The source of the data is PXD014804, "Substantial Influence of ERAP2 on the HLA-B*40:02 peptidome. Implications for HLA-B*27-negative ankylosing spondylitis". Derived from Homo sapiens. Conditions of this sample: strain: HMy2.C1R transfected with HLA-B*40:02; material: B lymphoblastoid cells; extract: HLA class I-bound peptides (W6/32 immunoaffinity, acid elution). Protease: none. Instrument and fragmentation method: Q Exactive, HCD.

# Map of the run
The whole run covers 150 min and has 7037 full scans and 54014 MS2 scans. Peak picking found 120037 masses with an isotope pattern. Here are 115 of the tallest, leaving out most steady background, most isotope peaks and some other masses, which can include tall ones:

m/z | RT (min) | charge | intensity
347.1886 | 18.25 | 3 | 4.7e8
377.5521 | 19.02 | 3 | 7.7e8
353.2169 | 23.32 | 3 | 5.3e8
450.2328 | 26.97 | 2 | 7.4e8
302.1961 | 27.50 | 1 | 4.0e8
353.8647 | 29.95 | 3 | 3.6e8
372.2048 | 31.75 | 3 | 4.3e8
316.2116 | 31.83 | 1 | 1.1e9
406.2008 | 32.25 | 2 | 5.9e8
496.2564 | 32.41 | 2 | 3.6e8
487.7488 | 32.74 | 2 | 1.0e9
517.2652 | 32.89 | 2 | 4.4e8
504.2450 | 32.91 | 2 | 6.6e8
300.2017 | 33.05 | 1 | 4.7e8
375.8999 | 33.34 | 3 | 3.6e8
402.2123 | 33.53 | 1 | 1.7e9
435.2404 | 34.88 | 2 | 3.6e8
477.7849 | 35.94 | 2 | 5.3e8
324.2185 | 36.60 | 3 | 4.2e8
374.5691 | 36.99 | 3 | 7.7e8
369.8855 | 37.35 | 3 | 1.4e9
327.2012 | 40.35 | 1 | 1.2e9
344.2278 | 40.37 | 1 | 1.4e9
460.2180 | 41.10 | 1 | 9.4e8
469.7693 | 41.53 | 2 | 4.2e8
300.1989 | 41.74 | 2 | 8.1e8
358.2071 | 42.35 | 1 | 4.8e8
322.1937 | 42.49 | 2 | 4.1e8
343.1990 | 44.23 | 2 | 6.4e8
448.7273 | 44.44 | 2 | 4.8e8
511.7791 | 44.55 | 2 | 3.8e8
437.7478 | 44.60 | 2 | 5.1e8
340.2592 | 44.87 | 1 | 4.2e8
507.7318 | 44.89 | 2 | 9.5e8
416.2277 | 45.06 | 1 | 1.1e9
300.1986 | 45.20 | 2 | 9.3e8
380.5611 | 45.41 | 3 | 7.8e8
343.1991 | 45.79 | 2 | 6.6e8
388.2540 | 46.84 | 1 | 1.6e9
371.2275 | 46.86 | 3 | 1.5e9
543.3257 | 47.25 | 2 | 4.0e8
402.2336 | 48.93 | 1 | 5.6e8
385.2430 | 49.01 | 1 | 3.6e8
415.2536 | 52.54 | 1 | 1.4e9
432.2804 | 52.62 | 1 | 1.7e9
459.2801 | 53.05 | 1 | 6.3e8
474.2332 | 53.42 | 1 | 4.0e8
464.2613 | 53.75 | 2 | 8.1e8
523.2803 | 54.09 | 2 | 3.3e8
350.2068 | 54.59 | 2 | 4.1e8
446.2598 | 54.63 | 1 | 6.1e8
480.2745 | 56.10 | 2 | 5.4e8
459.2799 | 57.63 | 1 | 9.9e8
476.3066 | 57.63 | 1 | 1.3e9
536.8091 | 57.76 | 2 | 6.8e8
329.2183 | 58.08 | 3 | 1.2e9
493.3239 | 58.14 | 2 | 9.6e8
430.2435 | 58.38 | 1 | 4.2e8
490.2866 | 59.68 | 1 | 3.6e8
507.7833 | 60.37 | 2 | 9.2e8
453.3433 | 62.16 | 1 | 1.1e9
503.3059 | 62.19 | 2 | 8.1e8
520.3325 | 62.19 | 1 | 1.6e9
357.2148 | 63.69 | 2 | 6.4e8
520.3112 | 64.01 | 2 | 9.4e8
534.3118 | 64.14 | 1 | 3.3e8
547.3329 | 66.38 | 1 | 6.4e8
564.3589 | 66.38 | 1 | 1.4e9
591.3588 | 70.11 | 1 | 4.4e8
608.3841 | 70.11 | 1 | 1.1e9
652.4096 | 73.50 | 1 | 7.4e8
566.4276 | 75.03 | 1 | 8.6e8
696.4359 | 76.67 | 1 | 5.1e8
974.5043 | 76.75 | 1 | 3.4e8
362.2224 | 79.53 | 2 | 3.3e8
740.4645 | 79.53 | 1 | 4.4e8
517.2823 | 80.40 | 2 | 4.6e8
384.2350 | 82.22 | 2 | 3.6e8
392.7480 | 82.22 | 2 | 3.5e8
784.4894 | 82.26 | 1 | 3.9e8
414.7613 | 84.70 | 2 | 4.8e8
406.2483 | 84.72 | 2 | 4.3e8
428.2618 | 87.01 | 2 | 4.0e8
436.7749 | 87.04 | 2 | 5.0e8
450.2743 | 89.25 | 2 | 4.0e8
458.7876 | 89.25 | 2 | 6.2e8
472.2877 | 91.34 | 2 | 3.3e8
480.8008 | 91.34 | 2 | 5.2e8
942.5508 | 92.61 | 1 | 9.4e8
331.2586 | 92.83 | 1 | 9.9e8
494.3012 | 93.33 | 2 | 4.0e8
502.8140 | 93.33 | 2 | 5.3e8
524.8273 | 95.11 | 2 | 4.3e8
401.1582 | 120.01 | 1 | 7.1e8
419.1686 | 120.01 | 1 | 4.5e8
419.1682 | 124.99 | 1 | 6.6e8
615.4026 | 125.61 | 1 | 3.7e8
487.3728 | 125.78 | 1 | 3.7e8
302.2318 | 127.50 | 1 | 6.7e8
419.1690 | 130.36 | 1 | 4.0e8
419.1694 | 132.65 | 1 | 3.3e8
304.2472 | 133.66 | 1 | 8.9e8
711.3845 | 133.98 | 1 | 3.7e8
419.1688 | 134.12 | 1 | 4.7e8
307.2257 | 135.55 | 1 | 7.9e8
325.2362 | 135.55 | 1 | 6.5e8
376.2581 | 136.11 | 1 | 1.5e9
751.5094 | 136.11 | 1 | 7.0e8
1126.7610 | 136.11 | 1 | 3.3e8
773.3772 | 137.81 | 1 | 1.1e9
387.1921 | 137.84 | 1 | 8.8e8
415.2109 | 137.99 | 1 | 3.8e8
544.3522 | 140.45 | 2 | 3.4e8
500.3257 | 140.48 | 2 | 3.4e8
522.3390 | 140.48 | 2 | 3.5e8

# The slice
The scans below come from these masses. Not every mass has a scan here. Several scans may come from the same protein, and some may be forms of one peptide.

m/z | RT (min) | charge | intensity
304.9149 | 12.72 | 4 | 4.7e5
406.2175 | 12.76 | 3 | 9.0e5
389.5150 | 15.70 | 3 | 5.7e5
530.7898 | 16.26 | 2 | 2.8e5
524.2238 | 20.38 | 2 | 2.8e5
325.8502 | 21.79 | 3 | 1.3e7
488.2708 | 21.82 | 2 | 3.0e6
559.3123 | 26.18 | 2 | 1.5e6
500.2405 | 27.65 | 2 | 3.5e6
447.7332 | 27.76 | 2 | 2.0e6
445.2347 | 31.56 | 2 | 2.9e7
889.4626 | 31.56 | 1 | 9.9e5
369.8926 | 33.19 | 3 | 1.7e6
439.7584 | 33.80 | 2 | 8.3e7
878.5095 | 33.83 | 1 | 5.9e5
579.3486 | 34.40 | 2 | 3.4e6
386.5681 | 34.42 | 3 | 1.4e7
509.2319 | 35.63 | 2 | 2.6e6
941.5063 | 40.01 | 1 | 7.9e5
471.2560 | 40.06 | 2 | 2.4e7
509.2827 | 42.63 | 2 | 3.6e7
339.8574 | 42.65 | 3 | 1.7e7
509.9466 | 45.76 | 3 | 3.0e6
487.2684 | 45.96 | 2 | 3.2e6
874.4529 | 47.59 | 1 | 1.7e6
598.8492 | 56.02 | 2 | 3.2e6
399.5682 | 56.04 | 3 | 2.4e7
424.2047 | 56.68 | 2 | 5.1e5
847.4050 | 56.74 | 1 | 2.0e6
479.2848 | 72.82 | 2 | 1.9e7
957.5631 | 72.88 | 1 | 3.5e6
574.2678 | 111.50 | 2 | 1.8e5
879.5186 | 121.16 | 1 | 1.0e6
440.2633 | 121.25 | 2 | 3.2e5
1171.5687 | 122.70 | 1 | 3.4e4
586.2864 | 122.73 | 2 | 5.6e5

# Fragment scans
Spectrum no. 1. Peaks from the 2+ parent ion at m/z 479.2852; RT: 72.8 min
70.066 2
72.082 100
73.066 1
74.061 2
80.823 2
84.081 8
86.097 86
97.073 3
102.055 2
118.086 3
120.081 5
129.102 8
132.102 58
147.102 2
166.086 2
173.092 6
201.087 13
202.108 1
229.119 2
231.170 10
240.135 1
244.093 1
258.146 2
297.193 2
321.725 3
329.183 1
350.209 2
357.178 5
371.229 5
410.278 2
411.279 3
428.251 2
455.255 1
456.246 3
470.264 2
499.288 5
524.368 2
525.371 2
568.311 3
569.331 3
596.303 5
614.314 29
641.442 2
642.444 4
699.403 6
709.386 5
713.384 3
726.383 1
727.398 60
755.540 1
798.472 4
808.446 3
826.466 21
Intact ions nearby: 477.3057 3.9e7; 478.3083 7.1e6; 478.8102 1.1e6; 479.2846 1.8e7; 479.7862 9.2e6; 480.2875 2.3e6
Assignments: y1 +L 132.102, y2 +V 231.170, b2 +KE 258.146, b3 +I 371.229, b4 +G 428.251, b5 +A 499.288, b6 +D 614.314, b7 +L 727.398, b8 +V 826.466, y6-H2O 569.331, b2-H2O 240.135, b6-H2O 596.303, b7-H2O 709.386, a7 699.403, a8 798.472, internal-DL 229.119, internal-GAD 244.093, internal-IGAD 357.178, imm(V) 72.082, imm(K-NH3) 84.081, imm(L/I) 86.097, imm(E) 102.055
Interpretation: KEIGADLVL (near certain)

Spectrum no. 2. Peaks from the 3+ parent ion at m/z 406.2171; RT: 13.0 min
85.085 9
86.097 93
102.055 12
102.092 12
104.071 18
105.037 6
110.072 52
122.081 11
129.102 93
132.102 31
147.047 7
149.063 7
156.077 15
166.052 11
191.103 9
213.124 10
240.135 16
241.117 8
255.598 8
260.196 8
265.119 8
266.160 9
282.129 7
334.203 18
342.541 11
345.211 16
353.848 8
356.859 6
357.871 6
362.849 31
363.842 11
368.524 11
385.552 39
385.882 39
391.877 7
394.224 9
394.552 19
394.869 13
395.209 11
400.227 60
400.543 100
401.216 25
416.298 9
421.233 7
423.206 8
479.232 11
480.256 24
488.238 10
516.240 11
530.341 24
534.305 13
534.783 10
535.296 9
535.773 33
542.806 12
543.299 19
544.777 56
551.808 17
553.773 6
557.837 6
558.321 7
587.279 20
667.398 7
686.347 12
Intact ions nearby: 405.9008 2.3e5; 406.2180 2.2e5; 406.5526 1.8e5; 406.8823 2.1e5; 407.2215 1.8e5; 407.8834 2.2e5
Assignments: y1 +L 132.102, y3 +KR 416.298, y4 +N 530.341, y5 +H 667.398, y5^2+ 334.203, y7^2+ +YE 480.256, y8^2+ +E 544.777, y8-H2O^2+ 535.773, b2-H2O 240.135, b2-NH3 241.117, prec-NH3^3+ 400.543, imm(L/I) 86.097, imm(E) 102.055, imm(H) 110.072
Interpretation: KEYEHNKRL (very likely)

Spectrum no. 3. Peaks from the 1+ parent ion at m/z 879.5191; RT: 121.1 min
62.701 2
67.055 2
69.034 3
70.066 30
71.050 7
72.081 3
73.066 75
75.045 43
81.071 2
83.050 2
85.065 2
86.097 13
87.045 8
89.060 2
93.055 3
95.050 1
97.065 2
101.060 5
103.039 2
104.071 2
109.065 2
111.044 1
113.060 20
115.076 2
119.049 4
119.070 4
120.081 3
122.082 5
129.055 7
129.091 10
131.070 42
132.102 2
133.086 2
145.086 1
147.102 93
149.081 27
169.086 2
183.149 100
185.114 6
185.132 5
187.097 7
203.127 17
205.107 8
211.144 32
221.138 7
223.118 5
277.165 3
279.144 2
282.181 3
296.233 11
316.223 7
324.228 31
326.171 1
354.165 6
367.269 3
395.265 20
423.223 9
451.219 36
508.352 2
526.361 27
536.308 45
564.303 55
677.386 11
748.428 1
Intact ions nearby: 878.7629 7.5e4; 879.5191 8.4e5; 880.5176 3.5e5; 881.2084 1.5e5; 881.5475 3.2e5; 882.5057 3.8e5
Assignments: y1 +L 132.102, y3 +IA 316.223, y5 +PI 526.361, b3 +(-17.03)-QEI 354.165, b4 +P 451.219, b5 +I 564.303, b6 +I 677.386, b7 +A 748.428, a3 326.171, a4 423.223, a5 536.308, internal-IPI 324.228, internal-PIIA 395.265, imm(P) 70.066, imm(L/I) 86.097
Interpretation: (-17.03)-QEIPIIAL (near certain)

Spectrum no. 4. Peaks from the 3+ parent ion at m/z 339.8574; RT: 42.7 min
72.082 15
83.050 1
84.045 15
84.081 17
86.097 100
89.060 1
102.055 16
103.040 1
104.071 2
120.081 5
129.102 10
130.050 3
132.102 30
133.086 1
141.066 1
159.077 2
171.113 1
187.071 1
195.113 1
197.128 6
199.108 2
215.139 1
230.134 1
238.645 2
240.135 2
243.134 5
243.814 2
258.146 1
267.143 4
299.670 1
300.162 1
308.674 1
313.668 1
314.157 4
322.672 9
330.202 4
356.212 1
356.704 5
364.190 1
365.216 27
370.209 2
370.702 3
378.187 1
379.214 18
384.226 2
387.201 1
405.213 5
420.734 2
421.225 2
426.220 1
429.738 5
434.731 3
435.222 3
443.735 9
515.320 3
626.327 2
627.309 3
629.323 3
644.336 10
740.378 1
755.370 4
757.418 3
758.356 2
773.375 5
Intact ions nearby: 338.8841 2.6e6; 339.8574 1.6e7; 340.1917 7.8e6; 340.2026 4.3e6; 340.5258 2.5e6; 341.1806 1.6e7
Assignments: y1 +L 132.102, b2 +KE 258.146, b5 +RTE 644.336, b5^2+ 322.672, b6 +I 757.418, b6^2+ 379.214, b7^2+ +E 443.735, y2-H2O 243.134, b2-H2O 240.135, b5-H2O 626.327, b5-NH3 627.309, b5-H2O^2+ 313.668, b5-NH3^2+ 314.157, b6-H2O^2+ 370.209, b6-NH3^2+ 370.702, b7-H2O^2+ 434.731, b7-NH3^2+ 435.222, internal-ERT 387.201, imm(E-H2O) 84.045, imm(K-NH3) 84.081, imm(L/I) 86.097, imm(E) 102.055
Interpretation: KERTEIEL (near certain)

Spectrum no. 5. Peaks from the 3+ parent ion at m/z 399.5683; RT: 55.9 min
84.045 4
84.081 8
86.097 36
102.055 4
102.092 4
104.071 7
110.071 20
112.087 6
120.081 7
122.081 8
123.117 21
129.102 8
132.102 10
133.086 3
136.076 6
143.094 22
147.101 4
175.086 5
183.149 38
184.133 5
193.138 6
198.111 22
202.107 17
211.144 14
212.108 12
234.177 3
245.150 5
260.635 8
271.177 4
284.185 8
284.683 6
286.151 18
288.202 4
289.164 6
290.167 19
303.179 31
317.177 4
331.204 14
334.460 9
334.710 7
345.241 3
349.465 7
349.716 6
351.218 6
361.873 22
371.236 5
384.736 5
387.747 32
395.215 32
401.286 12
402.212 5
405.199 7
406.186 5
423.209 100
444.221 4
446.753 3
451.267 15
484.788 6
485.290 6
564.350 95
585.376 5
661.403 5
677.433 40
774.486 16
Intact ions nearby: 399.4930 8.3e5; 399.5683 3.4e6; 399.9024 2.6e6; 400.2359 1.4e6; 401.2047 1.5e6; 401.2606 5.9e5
Assignments: y1 +L 132.102, y2 +R 288.202, y3 +L 401.286, y4 +Y 564.350, y5 +L 677.433, y6 +P 774.486, y6^2+ 387.747, b2 +RE 286.151, b3 +H 423.209, b3^2+ 212.108, b4^2+ +P 260.635, b5^2+ +L 317.177, y2-NH3 271.177, b3-H2O 405.199, b3-NH3 406.186, a3 395.215, internal-PL-CO 183.149, internal-PL 211.144, imm(E-H2O) 84.045, imm(L/I) 86.097, imm(E) 102.055, imm(H) 110.071, imm(R-NH3) 112.087, imm(Y) 136.076
Interpretation: REHPLYLRL (near certain)

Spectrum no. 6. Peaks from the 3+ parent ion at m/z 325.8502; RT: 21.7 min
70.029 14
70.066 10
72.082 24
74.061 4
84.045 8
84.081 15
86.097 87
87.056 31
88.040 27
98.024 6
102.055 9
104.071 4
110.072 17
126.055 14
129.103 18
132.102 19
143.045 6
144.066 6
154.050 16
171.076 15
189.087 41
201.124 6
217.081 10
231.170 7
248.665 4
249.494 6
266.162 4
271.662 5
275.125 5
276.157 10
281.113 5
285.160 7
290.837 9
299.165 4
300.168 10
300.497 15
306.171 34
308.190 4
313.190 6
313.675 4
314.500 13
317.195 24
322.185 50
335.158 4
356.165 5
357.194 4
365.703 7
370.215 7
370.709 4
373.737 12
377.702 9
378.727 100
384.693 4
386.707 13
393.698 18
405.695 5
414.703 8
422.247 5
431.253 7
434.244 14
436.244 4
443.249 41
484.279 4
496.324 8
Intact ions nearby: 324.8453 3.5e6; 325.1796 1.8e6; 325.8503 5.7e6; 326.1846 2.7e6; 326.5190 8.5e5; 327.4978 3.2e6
Assignments: y1 +L 132.102, y2 +V 231.170, y4 +HK 496.324, y4^2+ 248.665, y5^2+ +H 317.195, y6^2+ +I 373.737, y6^3+ 249.494, y7^2+ +D 431.253, y7-H2O^2+ 422.247, a1 87.056, imm(V) 72.082, imm(K-NH3) 84.081, imm(L/I) 86.097, imm(D) 88.040, imm(H) 110.072
Interpretation: NDIHHKVL (near certain)

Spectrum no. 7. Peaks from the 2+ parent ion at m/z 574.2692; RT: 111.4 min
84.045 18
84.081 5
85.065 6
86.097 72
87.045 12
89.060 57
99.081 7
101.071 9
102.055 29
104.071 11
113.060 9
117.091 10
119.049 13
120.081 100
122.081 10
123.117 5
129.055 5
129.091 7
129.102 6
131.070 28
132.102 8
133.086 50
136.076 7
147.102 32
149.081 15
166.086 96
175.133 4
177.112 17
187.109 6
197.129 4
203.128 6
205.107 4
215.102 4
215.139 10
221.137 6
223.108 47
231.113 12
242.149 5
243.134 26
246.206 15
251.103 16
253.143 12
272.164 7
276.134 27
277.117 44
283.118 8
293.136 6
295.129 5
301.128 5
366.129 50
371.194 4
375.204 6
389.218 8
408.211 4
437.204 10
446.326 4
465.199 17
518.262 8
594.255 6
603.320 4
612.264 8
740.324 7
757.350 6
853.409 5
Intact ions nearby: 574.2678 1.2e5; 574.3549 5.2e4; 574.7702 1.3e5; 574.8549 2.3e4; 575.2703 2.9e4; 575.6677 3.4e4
Assignments: y1 +F 166.086, y2 +E 295.129, y3 +L 408.211, b2 +SY 251.103, b3 +D 366.129, b4 +V 465.199, b5 +F 612.264, b6 +Q 740.324, b7 +L 853.409, y2-H2O 277.117, y4-H2O 518.262, b5-H2O 594.255, a2 223.108, a4 437.204, internal-DV-CO 187.109, internal-DV 215.102, internal-LE-CO 215.139, internal-QL 242.149, internal-LE 243.134, internal-FQ 276.134, internal-QLE 371.194, internal-VFQ 375.204, internal-FQL 389.218, imm(E-H2O) 84.045, imm(L/I) 86.097, imm(Q) 101.071, imm(E) 102.055, imm(F) 120.081, imm(Y) 136.076
Interpretation: SYDVFQLEF (very likely)

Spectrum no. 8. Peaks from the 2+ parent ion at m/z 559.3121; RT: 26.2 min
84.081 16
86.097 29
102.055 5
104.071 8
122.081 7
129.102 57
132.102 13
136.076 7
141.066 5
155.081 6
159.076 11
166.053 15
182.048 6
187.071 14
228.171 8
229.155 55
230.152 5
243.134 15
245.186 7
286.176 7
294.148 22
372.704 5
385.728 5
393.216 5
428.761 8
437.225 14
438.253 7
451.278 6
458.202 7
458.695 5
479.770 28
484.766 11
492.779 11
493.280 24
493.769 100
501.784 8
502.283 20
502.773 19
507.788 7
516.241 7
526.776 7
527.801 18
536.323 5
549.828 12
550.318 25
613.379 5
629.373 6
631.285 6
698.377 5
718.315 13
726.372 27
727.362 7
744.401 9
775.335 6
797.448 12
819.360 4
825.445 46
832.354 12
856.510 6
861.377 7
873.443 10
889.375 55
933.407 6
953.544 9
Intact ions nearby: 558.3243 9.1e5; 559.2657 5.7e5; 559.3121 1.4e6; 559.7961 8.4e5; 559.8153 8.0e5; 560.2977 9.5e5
Assignments: y1 +L 132.102, y2 +L 245.186, y7^2+ 451.278, b5 629.373, b6 +D 744.401, b6^2+ 372.704, b7 +E 873.443, b7^2+ 437.225, b8^2+ +L 493.769, b8-H2O^2+ 484.766, imm(K-NH3) 84.081, imm(L/I) 86.097, imm(E) 102.055
Interpretation: SERKKDELL (near certain)

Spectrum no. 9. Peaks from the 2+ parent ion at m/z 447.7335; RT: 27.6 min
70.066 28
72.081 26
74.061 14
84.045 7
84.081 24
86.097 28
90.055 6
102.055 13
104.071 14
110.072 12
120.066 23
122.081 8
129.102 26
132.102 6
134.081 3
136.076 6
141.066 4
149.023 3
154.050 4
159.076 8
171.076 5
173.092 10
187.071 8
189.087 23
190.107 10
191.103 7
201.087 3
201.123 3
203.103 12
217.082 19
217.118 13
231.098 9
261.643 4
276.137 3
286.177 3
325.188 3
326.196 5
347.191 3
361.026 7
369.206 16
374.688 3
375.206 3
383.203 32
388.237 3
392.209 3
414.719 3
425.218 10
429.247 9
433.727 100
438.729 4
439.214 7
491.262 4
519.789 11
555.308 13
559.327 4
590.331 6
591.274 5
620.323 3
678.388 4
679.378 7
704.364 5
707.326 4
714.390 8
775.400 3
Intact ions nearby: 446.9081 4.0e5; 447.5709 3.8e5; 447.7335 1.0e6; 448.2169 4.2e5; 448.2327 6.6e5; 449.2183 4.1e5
Assignments: y1 +T 120.066, y2 +A 191.103, y6 678.388, b2 +SE 217.082, b5 +M(+15.99)KV 591.274, b6 +L 704.364, b7 +A 775.400, y1-H2O 102.055, y2-H2O 173.092, y3-H2O 286.177, a2 189.087, prec-H2O^2+ 438.729, internal-M(+15.99)KV 375.206, imm(V) 72.081, imm(T) 74.061, imm(E-H2O) 84.045, imm(K-NH3) 84.081, imm(L/I) 86.097
Interpretation: SEM(+15.99)KVLAT (near certain)

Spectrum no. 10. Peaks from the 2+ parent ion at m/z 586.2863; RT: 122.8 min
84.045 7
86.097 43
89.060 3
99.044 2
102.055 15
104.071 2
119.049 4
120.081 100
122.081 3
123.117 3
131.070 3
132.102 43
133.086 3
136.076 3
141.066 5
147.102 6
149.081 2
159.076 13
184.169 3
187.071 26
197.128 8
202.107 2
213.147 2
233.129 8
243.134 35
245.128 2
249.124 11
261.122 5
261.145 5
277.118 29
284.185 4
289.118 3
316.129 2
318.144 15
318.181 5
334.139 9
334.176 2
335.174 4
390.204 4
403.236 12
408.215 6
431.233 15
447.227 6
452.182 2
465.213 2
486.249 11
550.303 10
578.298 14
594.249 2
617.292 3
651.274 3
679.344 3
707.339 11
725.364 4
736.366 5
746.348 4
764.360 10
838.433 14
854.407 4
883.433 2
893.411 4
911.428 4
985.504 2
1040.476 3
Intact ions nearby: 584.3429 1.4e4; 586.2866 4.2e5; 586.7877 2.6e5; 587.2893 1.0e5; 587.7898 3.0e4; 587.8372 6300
Assignments: y1 +L 132.102, y2 +E 261.145, y3 +F 408.215, y7 838.433, y8 +F 985.504, b2 +GE 187.071, b3 +F 334.139, b5 +PY 594.249, b6 +G 651.274, b7 +L 764.360, b8 +F 911.428, b9 +E 1040.476, y2-H2O 243.134, y3-H2O 390.204, b3-H2O 316.129, b7-H2O 746.348, b8-H2O 893.411, a2 159.076, a7 736.366, a8 883.433, internal-PY-CO 233.129, internal-FP 245.128, internal-EF-CO 249.124, internal-PY 261.122, internal-EF 277.118, internal-PYG 318.144, internal-GLF 318.181, internal-YGL 334.176, internal-GLFE 447.227, internal-FPYG 465.213, internal-PYGLF 578.298, internal-PYGLFE 707.339, imm(E-H2O) 84.045, imm(L/I) 86.097, imm(E) 102.055, imm(F) 120.081, imm(Y) 136.076
Interpretation: GEFPYGLFEL (near certain)

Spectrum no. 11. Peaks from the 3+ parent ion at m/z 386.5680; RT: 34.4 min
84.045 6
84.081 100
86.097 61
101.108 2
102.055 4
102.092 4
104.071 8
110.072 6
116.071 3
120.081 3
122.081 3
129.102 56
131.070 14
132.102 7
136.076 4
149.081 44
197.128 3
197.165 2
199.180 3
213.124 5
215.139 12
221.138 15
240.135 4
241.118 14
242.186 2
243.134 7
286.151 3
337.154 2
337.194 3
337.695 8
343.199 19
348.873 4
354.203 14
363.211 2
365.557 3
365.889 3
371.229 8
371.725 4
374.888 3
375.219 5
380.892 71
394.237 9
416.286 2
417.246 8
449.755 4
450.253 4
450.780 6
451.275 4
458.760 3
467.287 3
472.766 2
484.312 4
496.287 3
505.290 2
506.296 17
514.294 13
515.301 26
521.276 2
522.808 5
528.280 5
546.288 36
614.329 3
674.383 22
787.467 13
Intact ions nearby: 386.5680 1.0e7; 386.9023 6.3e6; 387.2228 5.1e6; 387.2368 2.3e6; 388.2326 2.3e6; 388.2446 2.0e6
Assignments: y1 +L 132.102, y3 +RE 417.246, y4 +E 546.288, y5 +K 674.383, y5^2+ 337.695, y6 +L 787.467, y6^2+ 394.237, y7^2+ +I 450.780, y8^2+ +E 515.301, b3 +KEI 371.229, b4 +L 484.312, y2-H2O 243.134, y4-H2O 528.280, y8-H2O^2+ 506.296, b2-H2O 240.135, b2-NH3 241.118, b3-NH3 354.203, b4-NH3 467.287, b8-NH3^2+ 505.290, a1 101.108, prec-NH3^3+ 380.892, internal-LK 242.186, internal-ER 286.151, imm(E-H2O) 84.045, imm(K-NH3) 84.081, imm(L/I) 86.097, imm(E) 102.055
Interpretation: KEILKEREL (near certain)

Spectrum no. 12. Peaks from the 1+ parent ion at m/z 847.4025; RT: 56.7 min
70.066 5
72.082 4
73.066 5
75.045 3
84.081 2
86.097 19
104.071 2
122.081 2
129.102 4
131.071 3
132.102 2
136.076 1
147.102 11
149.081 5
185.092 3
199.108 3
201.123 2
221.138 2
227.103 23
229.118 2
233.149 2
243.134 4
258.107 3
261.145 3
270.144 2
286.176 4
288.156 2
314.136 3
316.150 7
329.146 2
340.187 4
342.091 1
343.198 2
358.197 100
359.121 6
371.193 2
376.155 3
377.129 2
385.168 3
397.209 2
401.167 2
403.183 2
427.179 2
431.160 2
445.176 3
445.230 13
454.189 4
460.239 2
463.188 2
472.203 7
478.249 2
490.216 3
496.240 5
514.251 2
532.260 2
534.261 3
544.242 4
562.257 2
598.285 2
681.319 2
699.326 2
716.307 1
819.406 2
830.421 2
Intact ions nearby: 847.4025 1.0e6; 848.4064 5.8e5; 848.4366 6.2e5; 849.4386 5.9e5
Assignments: y1 +L 132.102, y2 +E 261.145, y3 +P 358.197, y4 +S 445.230, y5 +S 532.260, b3 +SDI 316.150, b4 +S 403.183, b5 +S 490.216, b7 +PE 716.307, y2-H2O 243.134, y3-H2O 340.187, y5-H2O 514.251, b4-H2O 385.168, b5-H2O 472.203, a3 288.156, internal-SP 185.092, internal-PE-CO 199.108, internal-IS 201.123, internal-PE 227.103, internal-DI 229.118, internal-SPE 314.136, internal-SSPE 401.167, imm(P) 70.066, imm(L/I) 86.097
Interpretation: SDISSPEL (very likely)

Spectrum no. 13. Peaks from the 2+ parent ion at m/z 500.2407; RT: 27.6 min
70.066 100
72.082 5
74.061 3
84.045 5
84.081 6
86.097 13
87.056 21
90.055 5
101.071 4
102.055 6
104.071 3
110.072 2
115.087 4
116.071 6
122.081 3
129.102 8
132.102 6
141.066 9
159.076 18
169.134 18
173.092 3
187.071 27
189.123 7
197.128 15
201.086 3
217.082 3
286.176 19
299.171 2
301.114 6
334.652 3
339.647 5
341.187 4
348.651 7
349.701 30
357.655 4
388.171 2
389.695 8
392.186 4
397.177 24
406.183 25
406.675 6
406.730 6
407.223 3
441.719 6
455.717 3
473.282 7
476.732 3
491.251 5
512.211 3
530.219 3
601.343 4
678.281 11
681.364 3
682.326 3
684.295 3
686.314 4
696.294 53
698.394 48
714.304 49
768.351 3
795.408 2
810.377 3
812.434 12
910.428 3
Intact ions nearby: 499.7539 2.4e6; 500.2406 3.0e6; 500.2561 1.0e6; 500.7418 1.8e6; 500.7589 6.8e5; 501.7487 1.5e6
Assignments: y1 +A 90.055, y2 +V 189.123, y3 +P 286.176, b4 530.219, b6 +PS 714.304, b6^2+ 357.655, b7^2+ +P 406.183, b8 +V 910.428, b8^2+ 455.717, b4-H2O 512.211, b6-H2O 696.294, b6-H2O^2+ 348.651, a1 102.055, a6 686.314, internal-PV-CO 169.134, internal-PV 197.128, imm(P) 70.066, imm(V) 72.082, imm(E-H2O) 84.045
Interpretation: EERDPSPVA (near certain)
Probable second peptide in the scan: GENPQRQGL, charge 2, m/z 499.75; its peaks: y1 132.102, b2 187.071, b3 301.114, y4 473.282, y5 601.343, b6 682.326, y6 698.394, y7 812.434

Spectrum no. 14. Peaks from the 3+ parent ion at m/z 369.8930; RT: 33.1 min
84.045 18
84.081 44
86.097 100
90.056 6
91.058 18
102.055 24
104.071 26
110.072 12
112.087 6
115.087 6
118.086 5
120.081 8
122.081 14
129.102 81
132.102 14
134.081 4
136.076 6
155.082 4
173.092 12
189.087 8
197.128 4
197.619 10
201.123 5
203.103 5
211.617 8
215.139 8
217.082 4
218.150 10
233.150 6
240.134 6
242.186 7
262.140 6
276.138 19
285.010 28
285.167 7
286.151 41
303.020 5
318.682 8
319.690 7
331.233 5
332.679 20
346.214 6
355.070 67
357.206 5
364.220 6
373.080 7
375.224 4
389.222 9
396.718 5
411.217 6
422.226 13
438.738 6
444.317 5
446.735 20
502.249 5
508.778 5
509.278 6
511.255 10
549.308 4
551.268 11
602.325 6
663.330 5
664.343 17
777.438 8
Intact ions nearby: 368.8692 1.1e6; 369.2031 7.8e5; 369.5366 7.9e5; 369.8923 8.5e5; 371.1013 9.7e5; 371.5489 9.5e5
Assignments: y1 +A 90.056, y2 +K 218.150, y3 +L 331.233, y4 +I 444.317, b2 +RQ 285.167, b3 +H 422.226, b3^2+ 211.617, b4 +E 551.268, b4^2+ 276.138, b5^2+ +I 332.679, b6 +I 777.438, b6^2+ 389.222, y2-NH3 201.123, b2-H2O^2+ 134.081, b3-NH3^2+ 203.103, prec-NH3^3+ 364.220, imm(E-H2O) 84.045, imm(K-NH3) 84.081, imm(L/I) 86.097, imm(E) 102.055, imm(H) 110.072, imm(R-NH3) 112.087
Interpretation: RQHEIILKA (near certain)

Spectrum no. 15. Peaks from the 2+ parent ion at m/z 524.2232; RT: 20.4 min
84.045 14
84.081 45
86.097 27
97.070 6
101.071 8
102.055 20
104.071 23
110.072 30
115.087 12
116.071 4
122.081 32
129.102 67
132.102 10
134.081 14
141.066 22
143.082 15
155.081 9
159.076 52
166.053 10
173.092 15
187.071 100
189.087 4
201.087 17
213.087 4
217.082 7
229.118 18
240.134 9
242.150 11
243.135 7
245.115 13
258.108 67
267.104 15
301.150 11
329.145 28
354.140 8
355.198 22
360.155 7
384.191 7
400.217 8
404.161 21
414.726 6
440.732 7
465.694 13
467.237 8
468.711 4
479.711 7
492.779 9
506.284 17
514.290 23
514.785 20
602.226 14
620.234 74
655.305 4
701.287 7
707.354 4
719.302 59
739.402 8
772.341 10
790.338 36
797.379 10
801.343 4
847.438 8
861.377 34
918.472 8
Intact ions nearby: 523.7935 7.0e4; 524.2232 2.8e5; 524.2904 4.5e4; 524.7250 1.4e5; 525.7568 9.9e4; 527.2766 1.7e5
Assignments: y1 +M(+15.99) 166.053, y2 +T 267.104, y3 +H 404.161, y5 +SE 620.234, y6 +V 719.302, y6^2+ 360.155, y7 +A 790.338, y8 +A 861.377, b2 +GE 187.071, b3 +A 258.108, b4 +A 329.145, y5-H2O 602.226, y6-CH4SO 655.305, y6-H2O 701.287, y8-CH4SO 797.379, a2 159.076, a4 301.150, internal-AA-CO 115.087, internal-AA 143.082, internal-EA-CO 173.092, internal-SE-CO 189.087, internal-EA 201.087, internal-SE 217.082, internal-AAV 242.150, internal-SEH 354.140, imm(E-H2O) 84.045, imm(E) 102.055, imm(H) 110.072
Interpretation: GEAAVSEHTM(+15.99) (near certain)

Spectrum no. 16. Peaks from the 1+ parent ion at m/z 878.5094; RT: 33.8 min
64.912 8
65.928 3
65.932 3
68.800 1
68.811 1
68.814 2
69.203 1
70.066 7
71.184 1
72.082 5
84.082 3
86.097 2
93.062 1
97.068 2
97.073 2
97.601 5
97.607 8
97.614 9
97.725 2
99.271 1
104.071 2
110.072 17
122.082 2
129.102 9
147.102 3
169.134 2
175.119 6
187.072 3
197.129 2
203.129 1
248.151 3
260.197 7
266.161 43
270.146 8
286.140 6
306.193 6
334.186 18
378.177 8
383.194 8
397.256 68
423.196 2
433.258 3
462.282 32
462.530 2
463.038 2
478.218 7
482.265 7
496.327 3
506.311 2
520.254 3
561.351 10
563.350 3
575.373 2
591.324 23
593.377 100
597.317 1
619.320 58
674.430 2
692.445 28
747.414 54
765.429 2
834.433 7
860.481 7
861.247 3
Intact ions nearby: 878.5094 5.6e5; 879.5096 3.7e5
Assignments: y2 +KL 260.197, y3 +H 397.256, y4 +V 496.327, y5 +P 593.377, y6 +V 692.445, b2 +GE 187.072, b3 +V 286.140, b4 +P 383.194, b5 +V 482.265, b6 +H 619.320, b7 +K 747.414, a6 591.324, internal-VP-CO 169.134, internal-VP 197.129, internal-HK 266.161, internal-PVH 334.186, internal-VPVH 433.258, internal-PVHK 462.282, imm(P) 70.066, imm(V) 72.082, imm(K-NH3) 84.082, imm(L/I) 86.097, imm(H) 110.072
Interpretation: GEVPVHKL (near certain)

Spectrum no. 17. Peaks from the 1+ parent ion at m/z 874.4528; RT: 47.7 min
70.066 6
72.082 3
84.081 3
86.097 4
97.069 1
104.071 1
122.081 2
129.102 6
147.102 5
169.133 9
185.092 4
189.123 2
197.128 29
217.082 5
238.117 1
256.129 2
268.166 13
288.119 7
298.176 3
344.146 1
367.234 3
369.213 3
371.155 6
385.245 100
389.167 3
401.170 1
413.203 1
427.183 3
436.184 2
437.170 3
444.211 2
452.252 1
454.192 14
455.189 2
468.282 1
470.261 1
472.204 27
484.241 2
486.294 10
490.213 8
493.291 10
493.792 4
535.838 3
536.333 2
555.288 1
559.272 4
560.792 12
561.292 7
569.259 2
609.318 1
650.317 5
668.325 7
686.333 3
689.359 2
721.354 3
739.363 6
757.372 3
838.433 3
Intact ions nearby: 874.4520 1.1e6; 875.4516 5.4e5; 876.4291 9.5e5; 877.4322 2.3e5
Assignments: y2 +AV 189.123, y4 +PV 385.245, y5 +T 486.294, b2 +SE 217.082, b3 +A 288.119, b4 +T 389.167, b5 +T 490.213, b7 +PV 686.333, b8 +A 757.372, y4-H2O 367.234, y5-H2O 468.282, b4-H2O 371.155, b5-H2O 472.204, b6-H2O 569.259, b7-H2O 668.325, b8-H2O 739.363, internal-PV-CO 169.133, internal-PV 197.128, internal-PVA 268.166, internal-TPV 298.176, internal-TPVA 369.213, imm(P) 70.066, imm(V) 72.082
Interpretation: SEATTPVAV (near certain)

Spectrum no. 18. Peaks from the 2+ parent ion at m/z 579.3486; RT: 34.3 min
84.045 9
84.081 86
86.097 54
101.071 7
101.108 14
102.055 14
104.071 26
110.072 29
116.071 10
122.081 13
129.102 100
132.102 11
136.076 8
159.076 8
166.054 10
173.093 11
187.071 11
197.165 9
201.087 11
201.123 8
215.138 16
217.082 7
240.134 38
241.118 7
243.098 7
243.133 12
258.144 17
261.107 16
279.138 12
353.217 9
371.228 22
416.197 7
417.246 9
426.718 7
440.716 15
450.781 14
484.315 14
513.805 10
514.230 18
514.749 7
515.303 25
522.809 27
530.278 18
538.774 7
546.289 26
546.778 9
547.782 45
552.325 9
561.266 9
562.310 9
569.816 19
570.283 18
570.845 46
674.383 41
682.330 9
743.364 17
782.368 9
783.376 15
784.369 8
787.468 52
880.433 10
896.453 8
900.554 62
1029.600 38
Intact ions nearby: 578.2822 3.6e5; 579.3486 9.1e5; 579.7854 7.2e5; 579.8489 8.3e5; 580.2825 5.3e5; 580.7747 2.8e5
Same neutral mass as scan 11, in a different charge state and at about the same time. Shared peaks include that scan's b4, y1, y3, y4, y5, y6, y7^2+ and y8^2+.
Assignments: y1 +L 132.102, y3 +RE 417.246, y4 +E 546.289, y5 +K 674.383, y6 +L 787.468, y7 +I 900.554, y7^2+ 450.781, y8 +E 1029.600, y8^2+ 515.303, b2 +KE 258.144, b3 +I 371.228, b4 +L 484.315, b8^2+ 513.805, y2-H2O 243.133, b2-H2O 240.134, b2-NH3 241.118, b3-H2O 353.217, a1 101.108, prec-NH3^2+ 570.845, imm(E-H2O) 84.045, imm(K-NH3) 84.081, imm(L/I) 86.097, imm(E) 102.055
Interpretation: KEILKEREL (near certain)

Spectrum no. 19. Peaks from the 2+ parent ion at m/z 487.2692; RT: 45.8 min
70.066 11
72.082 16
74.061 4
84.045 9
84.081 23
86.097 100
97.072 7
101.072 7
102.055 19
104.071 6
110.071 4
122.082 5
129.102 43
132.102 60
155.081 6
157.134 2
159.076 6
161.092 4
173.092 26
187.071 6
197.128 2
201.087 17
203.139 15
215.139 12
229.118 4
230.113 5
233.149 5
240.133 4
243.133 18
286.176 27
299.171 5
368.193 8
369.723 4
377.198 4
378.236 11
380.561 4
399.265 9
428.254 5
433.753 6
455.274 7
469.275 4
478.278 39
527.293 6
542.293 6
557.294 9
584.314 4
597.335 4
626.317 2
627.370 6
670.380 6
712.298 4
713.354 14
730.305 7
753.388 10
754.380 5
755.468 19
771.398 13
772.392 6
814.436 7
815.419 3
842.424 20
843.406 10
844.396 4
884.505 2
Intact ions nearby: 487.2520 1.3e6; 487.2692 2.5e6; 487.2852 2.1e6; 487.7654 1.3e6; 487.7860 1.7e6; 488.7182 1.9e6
Assignments: y1 +L 132.102, y2 +A 203.139, b5 542.293, b7 +TQ 771.398, b2-H2O 240.133, b6-NH3 626.317, b7-H2O 753.388, b7-NH3 754.380, b7-H2O^2+ 377.198, imm(T) 74.061, imm(E-H2O) 84.045, imm(K-NH3) 84.081, imm(L/I) 86.097, imm(Q) 101.072, imm(E) 102.055
Interpretation: KENGITQAL (likely)

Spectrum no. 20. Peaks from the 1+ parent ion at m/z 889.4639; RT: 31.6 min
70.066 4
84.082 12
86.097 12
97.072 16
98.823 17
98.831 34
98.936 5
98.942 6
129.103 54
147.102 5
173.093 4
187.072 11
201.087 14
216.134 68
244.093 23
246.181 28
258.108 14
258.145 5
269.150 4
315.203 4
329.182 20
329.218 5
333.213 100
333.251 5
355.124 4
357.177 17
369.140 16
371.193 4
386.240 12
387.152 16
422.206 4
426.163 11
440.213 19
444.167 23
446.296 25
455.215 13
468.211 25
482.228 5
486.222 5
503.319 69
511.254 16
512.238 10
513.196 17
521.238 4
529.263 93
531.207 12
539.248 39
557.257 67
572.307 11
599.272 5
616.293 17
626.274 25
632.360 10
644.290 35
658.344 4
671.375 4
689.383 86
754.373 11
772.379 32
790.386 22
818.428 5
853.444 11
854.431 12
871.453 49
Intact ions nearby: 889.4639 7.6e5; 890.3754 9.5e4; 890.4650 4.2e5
Assignments: y2 +KV 246.181, y3 +S 333.213, y4 +I 446.296, y5 +G 503.319, y6 +E 632.360, y7 +G 689.383, y8 +E 818.428, b2 +AE 201.087, b3 +G 258.108, b4 +E 387.152, b6 +GI 557.257, b7 +S 644.290, b8 +K 772.379, y3-H2O 315.203, y7-H2O 671.375, b4-H2O 369.140, b5-H2O 426.163, b6-H2O 539.248, b7-H2O 626.274, b8-H2O 754.373, a2 173.093, a6 529.263, a7 616.293, prec-H2O 871.453, internal-EG 187.072, internal-SK 216.134, internal-GEG 244.093, internal-GIS 258.145, internal-ISK 329.218, internal-GEGI 357.177, internal-GISK 386.240, imm(K-NH3) 84.082, imm(L/I) 86.097
Interpretation: AEGEGISKV (near certain)

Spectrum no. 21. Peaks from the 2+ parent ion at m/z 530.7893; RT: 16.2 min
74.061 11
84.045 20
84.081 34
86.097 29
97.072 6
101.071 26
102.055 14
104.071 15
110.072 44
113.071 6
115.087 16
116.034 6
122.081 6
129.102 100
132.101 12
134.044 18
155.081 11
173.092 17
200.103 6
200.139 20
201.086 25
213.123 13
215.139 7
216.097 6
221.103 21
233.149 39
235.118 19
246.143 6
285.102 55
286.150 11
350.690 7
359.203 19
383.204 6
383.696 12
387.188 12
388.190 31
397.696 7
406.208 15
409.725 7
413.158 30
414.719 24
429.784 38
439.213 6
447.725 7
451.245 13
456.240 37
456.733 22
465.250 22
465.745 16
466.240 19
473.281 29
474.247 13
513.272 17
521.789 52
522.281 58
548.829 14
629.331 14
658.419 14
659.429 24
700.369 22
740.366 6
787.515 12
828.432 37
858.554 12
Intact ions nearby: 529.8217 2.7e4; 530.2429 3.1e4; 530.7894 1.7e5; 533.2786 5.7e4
Assignments: y1 +L 132.101, y2 +T 233.149, b2 +RE 286.150, b5 +KSQ 629.331, b6 +A 700.369, b6^2+ 350.690, b7 +Q 828.432, b7^2+ 414.719, y2-H2O 215.139, b7-NH3^2+ 406.208, b8-H2O^2+ 456.240, b8-NH3^2+ 456.733, prec-H2O^2+ 521.789, prec-NH3^2+ 522.281, imm(T) 74.061, imm(E-H2O) 84.045, imm(K-NH3) 84.081, imm(L/I) 86.097, imm(Q) 101.071, imm(E) 102.055
Interpretation: REKSQAQTL (near certain)

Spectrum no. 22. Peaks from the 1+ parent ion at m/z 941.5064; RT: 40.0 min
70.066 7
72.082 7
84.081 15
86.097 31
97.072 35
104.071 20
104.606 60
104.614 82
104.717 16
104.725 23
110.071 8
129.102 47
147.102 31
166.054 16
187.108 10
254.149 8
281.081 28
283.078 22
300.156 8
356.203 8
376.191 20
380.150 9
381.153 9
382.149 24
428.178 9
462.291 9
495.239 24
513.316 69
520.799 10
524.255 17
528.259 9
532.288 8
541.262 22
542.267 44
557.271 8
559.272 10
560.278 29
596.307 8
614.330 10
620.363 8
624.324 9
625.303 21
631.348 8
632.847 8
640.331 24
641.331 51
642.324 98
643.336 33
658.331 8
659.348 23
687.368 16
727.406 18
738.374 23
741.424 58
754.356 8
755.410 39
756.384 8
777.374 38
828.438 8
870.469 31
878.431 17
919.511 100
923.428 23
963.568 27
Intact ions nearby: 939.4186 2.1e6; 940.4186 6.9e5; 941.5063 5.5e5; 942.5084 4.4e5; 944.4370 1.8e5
Assignments: y2 +PA 187.108, y5 +GRL 513.316, y7 +VE 741.424, y8 +E 870.469, b3 +AEV 300.156, b6 +EGR 642.324, b7 +L 755.410, b6-NH3 625.303, b7-NH3 738.374, a6 614.330, imm(P) 70.066, imm(V) 72.082, imm(L/I) 86.097
Interpretation: AEVEGRLPA (near certain)

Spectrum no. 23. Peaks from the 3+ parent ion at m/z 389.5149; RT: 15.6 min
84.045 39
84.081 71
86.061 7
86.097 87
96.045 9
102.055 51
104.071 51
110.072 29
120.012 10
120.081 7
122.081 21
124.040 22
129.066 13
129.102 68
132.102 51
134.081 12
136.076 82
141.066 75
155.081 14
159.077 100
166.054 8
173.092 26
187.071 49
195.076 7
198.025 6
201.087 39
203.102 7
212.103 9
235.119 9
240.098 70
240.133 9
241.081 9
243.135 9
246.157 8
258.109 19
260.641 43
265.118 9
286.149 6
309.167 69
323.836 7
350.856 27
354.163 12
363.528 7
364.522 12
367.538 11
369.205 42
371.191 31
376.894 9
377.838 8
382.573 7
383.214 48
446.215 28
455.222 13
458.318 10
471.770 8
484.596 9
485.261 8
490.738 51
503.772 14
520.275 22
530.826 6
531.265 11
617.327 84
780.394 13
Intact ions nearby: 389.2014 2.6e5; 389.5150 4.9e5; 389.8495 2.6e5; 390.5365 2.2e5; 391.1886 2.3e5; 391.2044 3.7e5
Assignments: y2 +RA 246.157, y3 +H 383.214, y4 +H 520.275, y4^2+ 260.641, y5 +P 617.327, y5^2+ 309.167, y6 +Y 780.394, y7^2+ +E 455.222, y8^2+ +A 490.738, b2 +GE 187.071, b3 +A 258.109, y7-H2O^2+ 446.215, b3-H2O 240.098, a2 159.077, internal-EA-CO 173.092, internal-EA 201.087, internal-PH 235.119, imm(E-H2O) 84.045, imm(E) 102.055, imm(H) 110.072, imm(Y) 136.076
Interpretation: GEAEYPHHRA (near certain)

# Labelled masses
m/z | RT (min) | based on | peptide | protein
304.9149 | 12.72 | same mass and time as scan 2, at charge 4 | KEYEHNKRL | CEP95
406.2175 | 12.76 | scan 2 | KEYEHNKRL | CEP95
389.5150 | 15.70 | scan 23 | GEAEYPHHRA | JADE3
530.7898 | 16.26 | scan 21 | REKSQAQTL | CEP95
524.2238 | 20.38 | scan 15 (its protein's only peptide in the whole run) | GEAAVSEHTM(+15.99) | CASP8AP2 (rests on one peptide)
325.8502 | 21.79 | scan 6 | NDIHHKVL | G3BP2
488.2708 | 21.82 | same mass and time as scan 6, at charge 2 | NDIHHKVL | G3BP2
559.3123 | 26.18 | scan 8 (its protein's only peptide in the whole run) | SERKKDELL | TARBP1 (rests on one peptide)
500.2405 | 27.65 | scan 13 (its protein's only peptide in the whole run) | EERDPSPVA | GPALPP1 (rests on one peptide)
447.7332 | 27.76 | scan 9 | SEM(+15.99)KVLAT | FNBP1
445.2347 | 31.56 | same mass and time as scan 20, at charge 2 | AEGEGISKV | DOCK8
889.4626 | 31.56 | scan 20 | AEGEGISKV | DOCK8
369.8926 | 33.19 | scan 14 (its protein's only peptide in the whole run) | RQHEIILKA | YLPM1 (rests on one peptide)
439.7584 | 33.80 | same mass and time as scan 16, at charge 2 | GEVPVHKL | LIN7A
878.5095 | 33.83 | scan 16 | GEVPVHKL | LIN7A
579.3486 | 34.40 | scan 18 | KEILKEREL | YARS1
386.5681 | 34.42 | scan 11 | KEILKEREL | YARS1
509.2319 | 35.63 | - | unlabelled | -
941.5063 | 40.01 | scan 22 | AEVEGRLPA | FNBP1
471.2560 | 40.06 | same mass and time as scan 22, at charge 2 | AEVEGRLPA | FNBP1
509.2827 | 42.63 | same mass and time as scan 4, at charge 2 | KERTEIEL | FNBP1
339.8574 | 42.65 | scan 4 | KERTEIEL | FNBP1
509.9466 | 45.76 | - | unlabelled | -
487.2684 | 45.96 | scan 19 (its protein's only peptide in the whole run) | KENGITQAL (uncertain) | GPATCH4, if the peptide is right (rests on one peptide)
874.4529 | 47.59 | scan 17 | SEATTPVAV | HERC2
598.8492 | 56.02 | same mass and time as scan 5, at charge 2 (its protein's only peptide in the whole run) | REHPLYLRL | RASSF3 (rests on one peptide)
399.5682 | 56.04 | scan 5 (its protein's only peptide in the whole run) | REHPLYLRL | RASSF3 (rests on one peptide)
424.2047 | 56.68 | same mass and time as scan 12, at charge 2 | SDISSPEL | HERC2
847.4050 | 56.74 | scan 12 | SDISSPEL | HERC2
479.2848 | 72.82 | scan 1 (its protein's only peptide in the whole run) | KEIGADLVL | SORD (rests on one peptide)
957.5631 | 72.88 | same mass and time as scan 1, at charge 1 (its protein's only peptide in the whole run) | KEIGADLVL | SORD (rests on one peptide)
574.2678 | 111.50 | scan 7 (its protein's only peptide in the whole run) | SYDVFQLEF | FSCN1 (rests on one peptide)
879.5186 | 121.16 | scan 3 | (-17.03)-QEIPIIAL | HERC2
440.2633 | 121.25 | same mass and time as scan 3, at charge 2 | (-17.03)-QEIPIIAL | HERC2
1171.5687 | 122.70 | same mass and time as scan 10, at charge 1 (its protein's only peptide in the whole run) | GEFPYGLFEL | SC5D (rests on one peptide)
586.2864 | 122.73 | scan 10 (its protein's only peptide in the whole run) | GEFPYGLFEL | SC5D (rests on one peptide)

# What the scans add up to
- Scans 2 and 21: 2 peptides of Centrosomal protein of 95 kDa (CEP95, Q96GE4). These scans cover residues 631-639 and 757-765 of its 821 residues.
- Scans 3, 12 and 17: 3 peptides of E3 ubiquitin-protein ligase HERC2 (HERC2, O95714). These scans cover residues 1075-1082, 2432-2440 and 4339-4346 of its 4834 residues.
- Scans 4, 9 and 22: 3 peptides of Formin-binding protein 1 (FNBP1, Q96RU3). These scans cover residues 33-40, 480-488 and 530-537 of its 617 residues.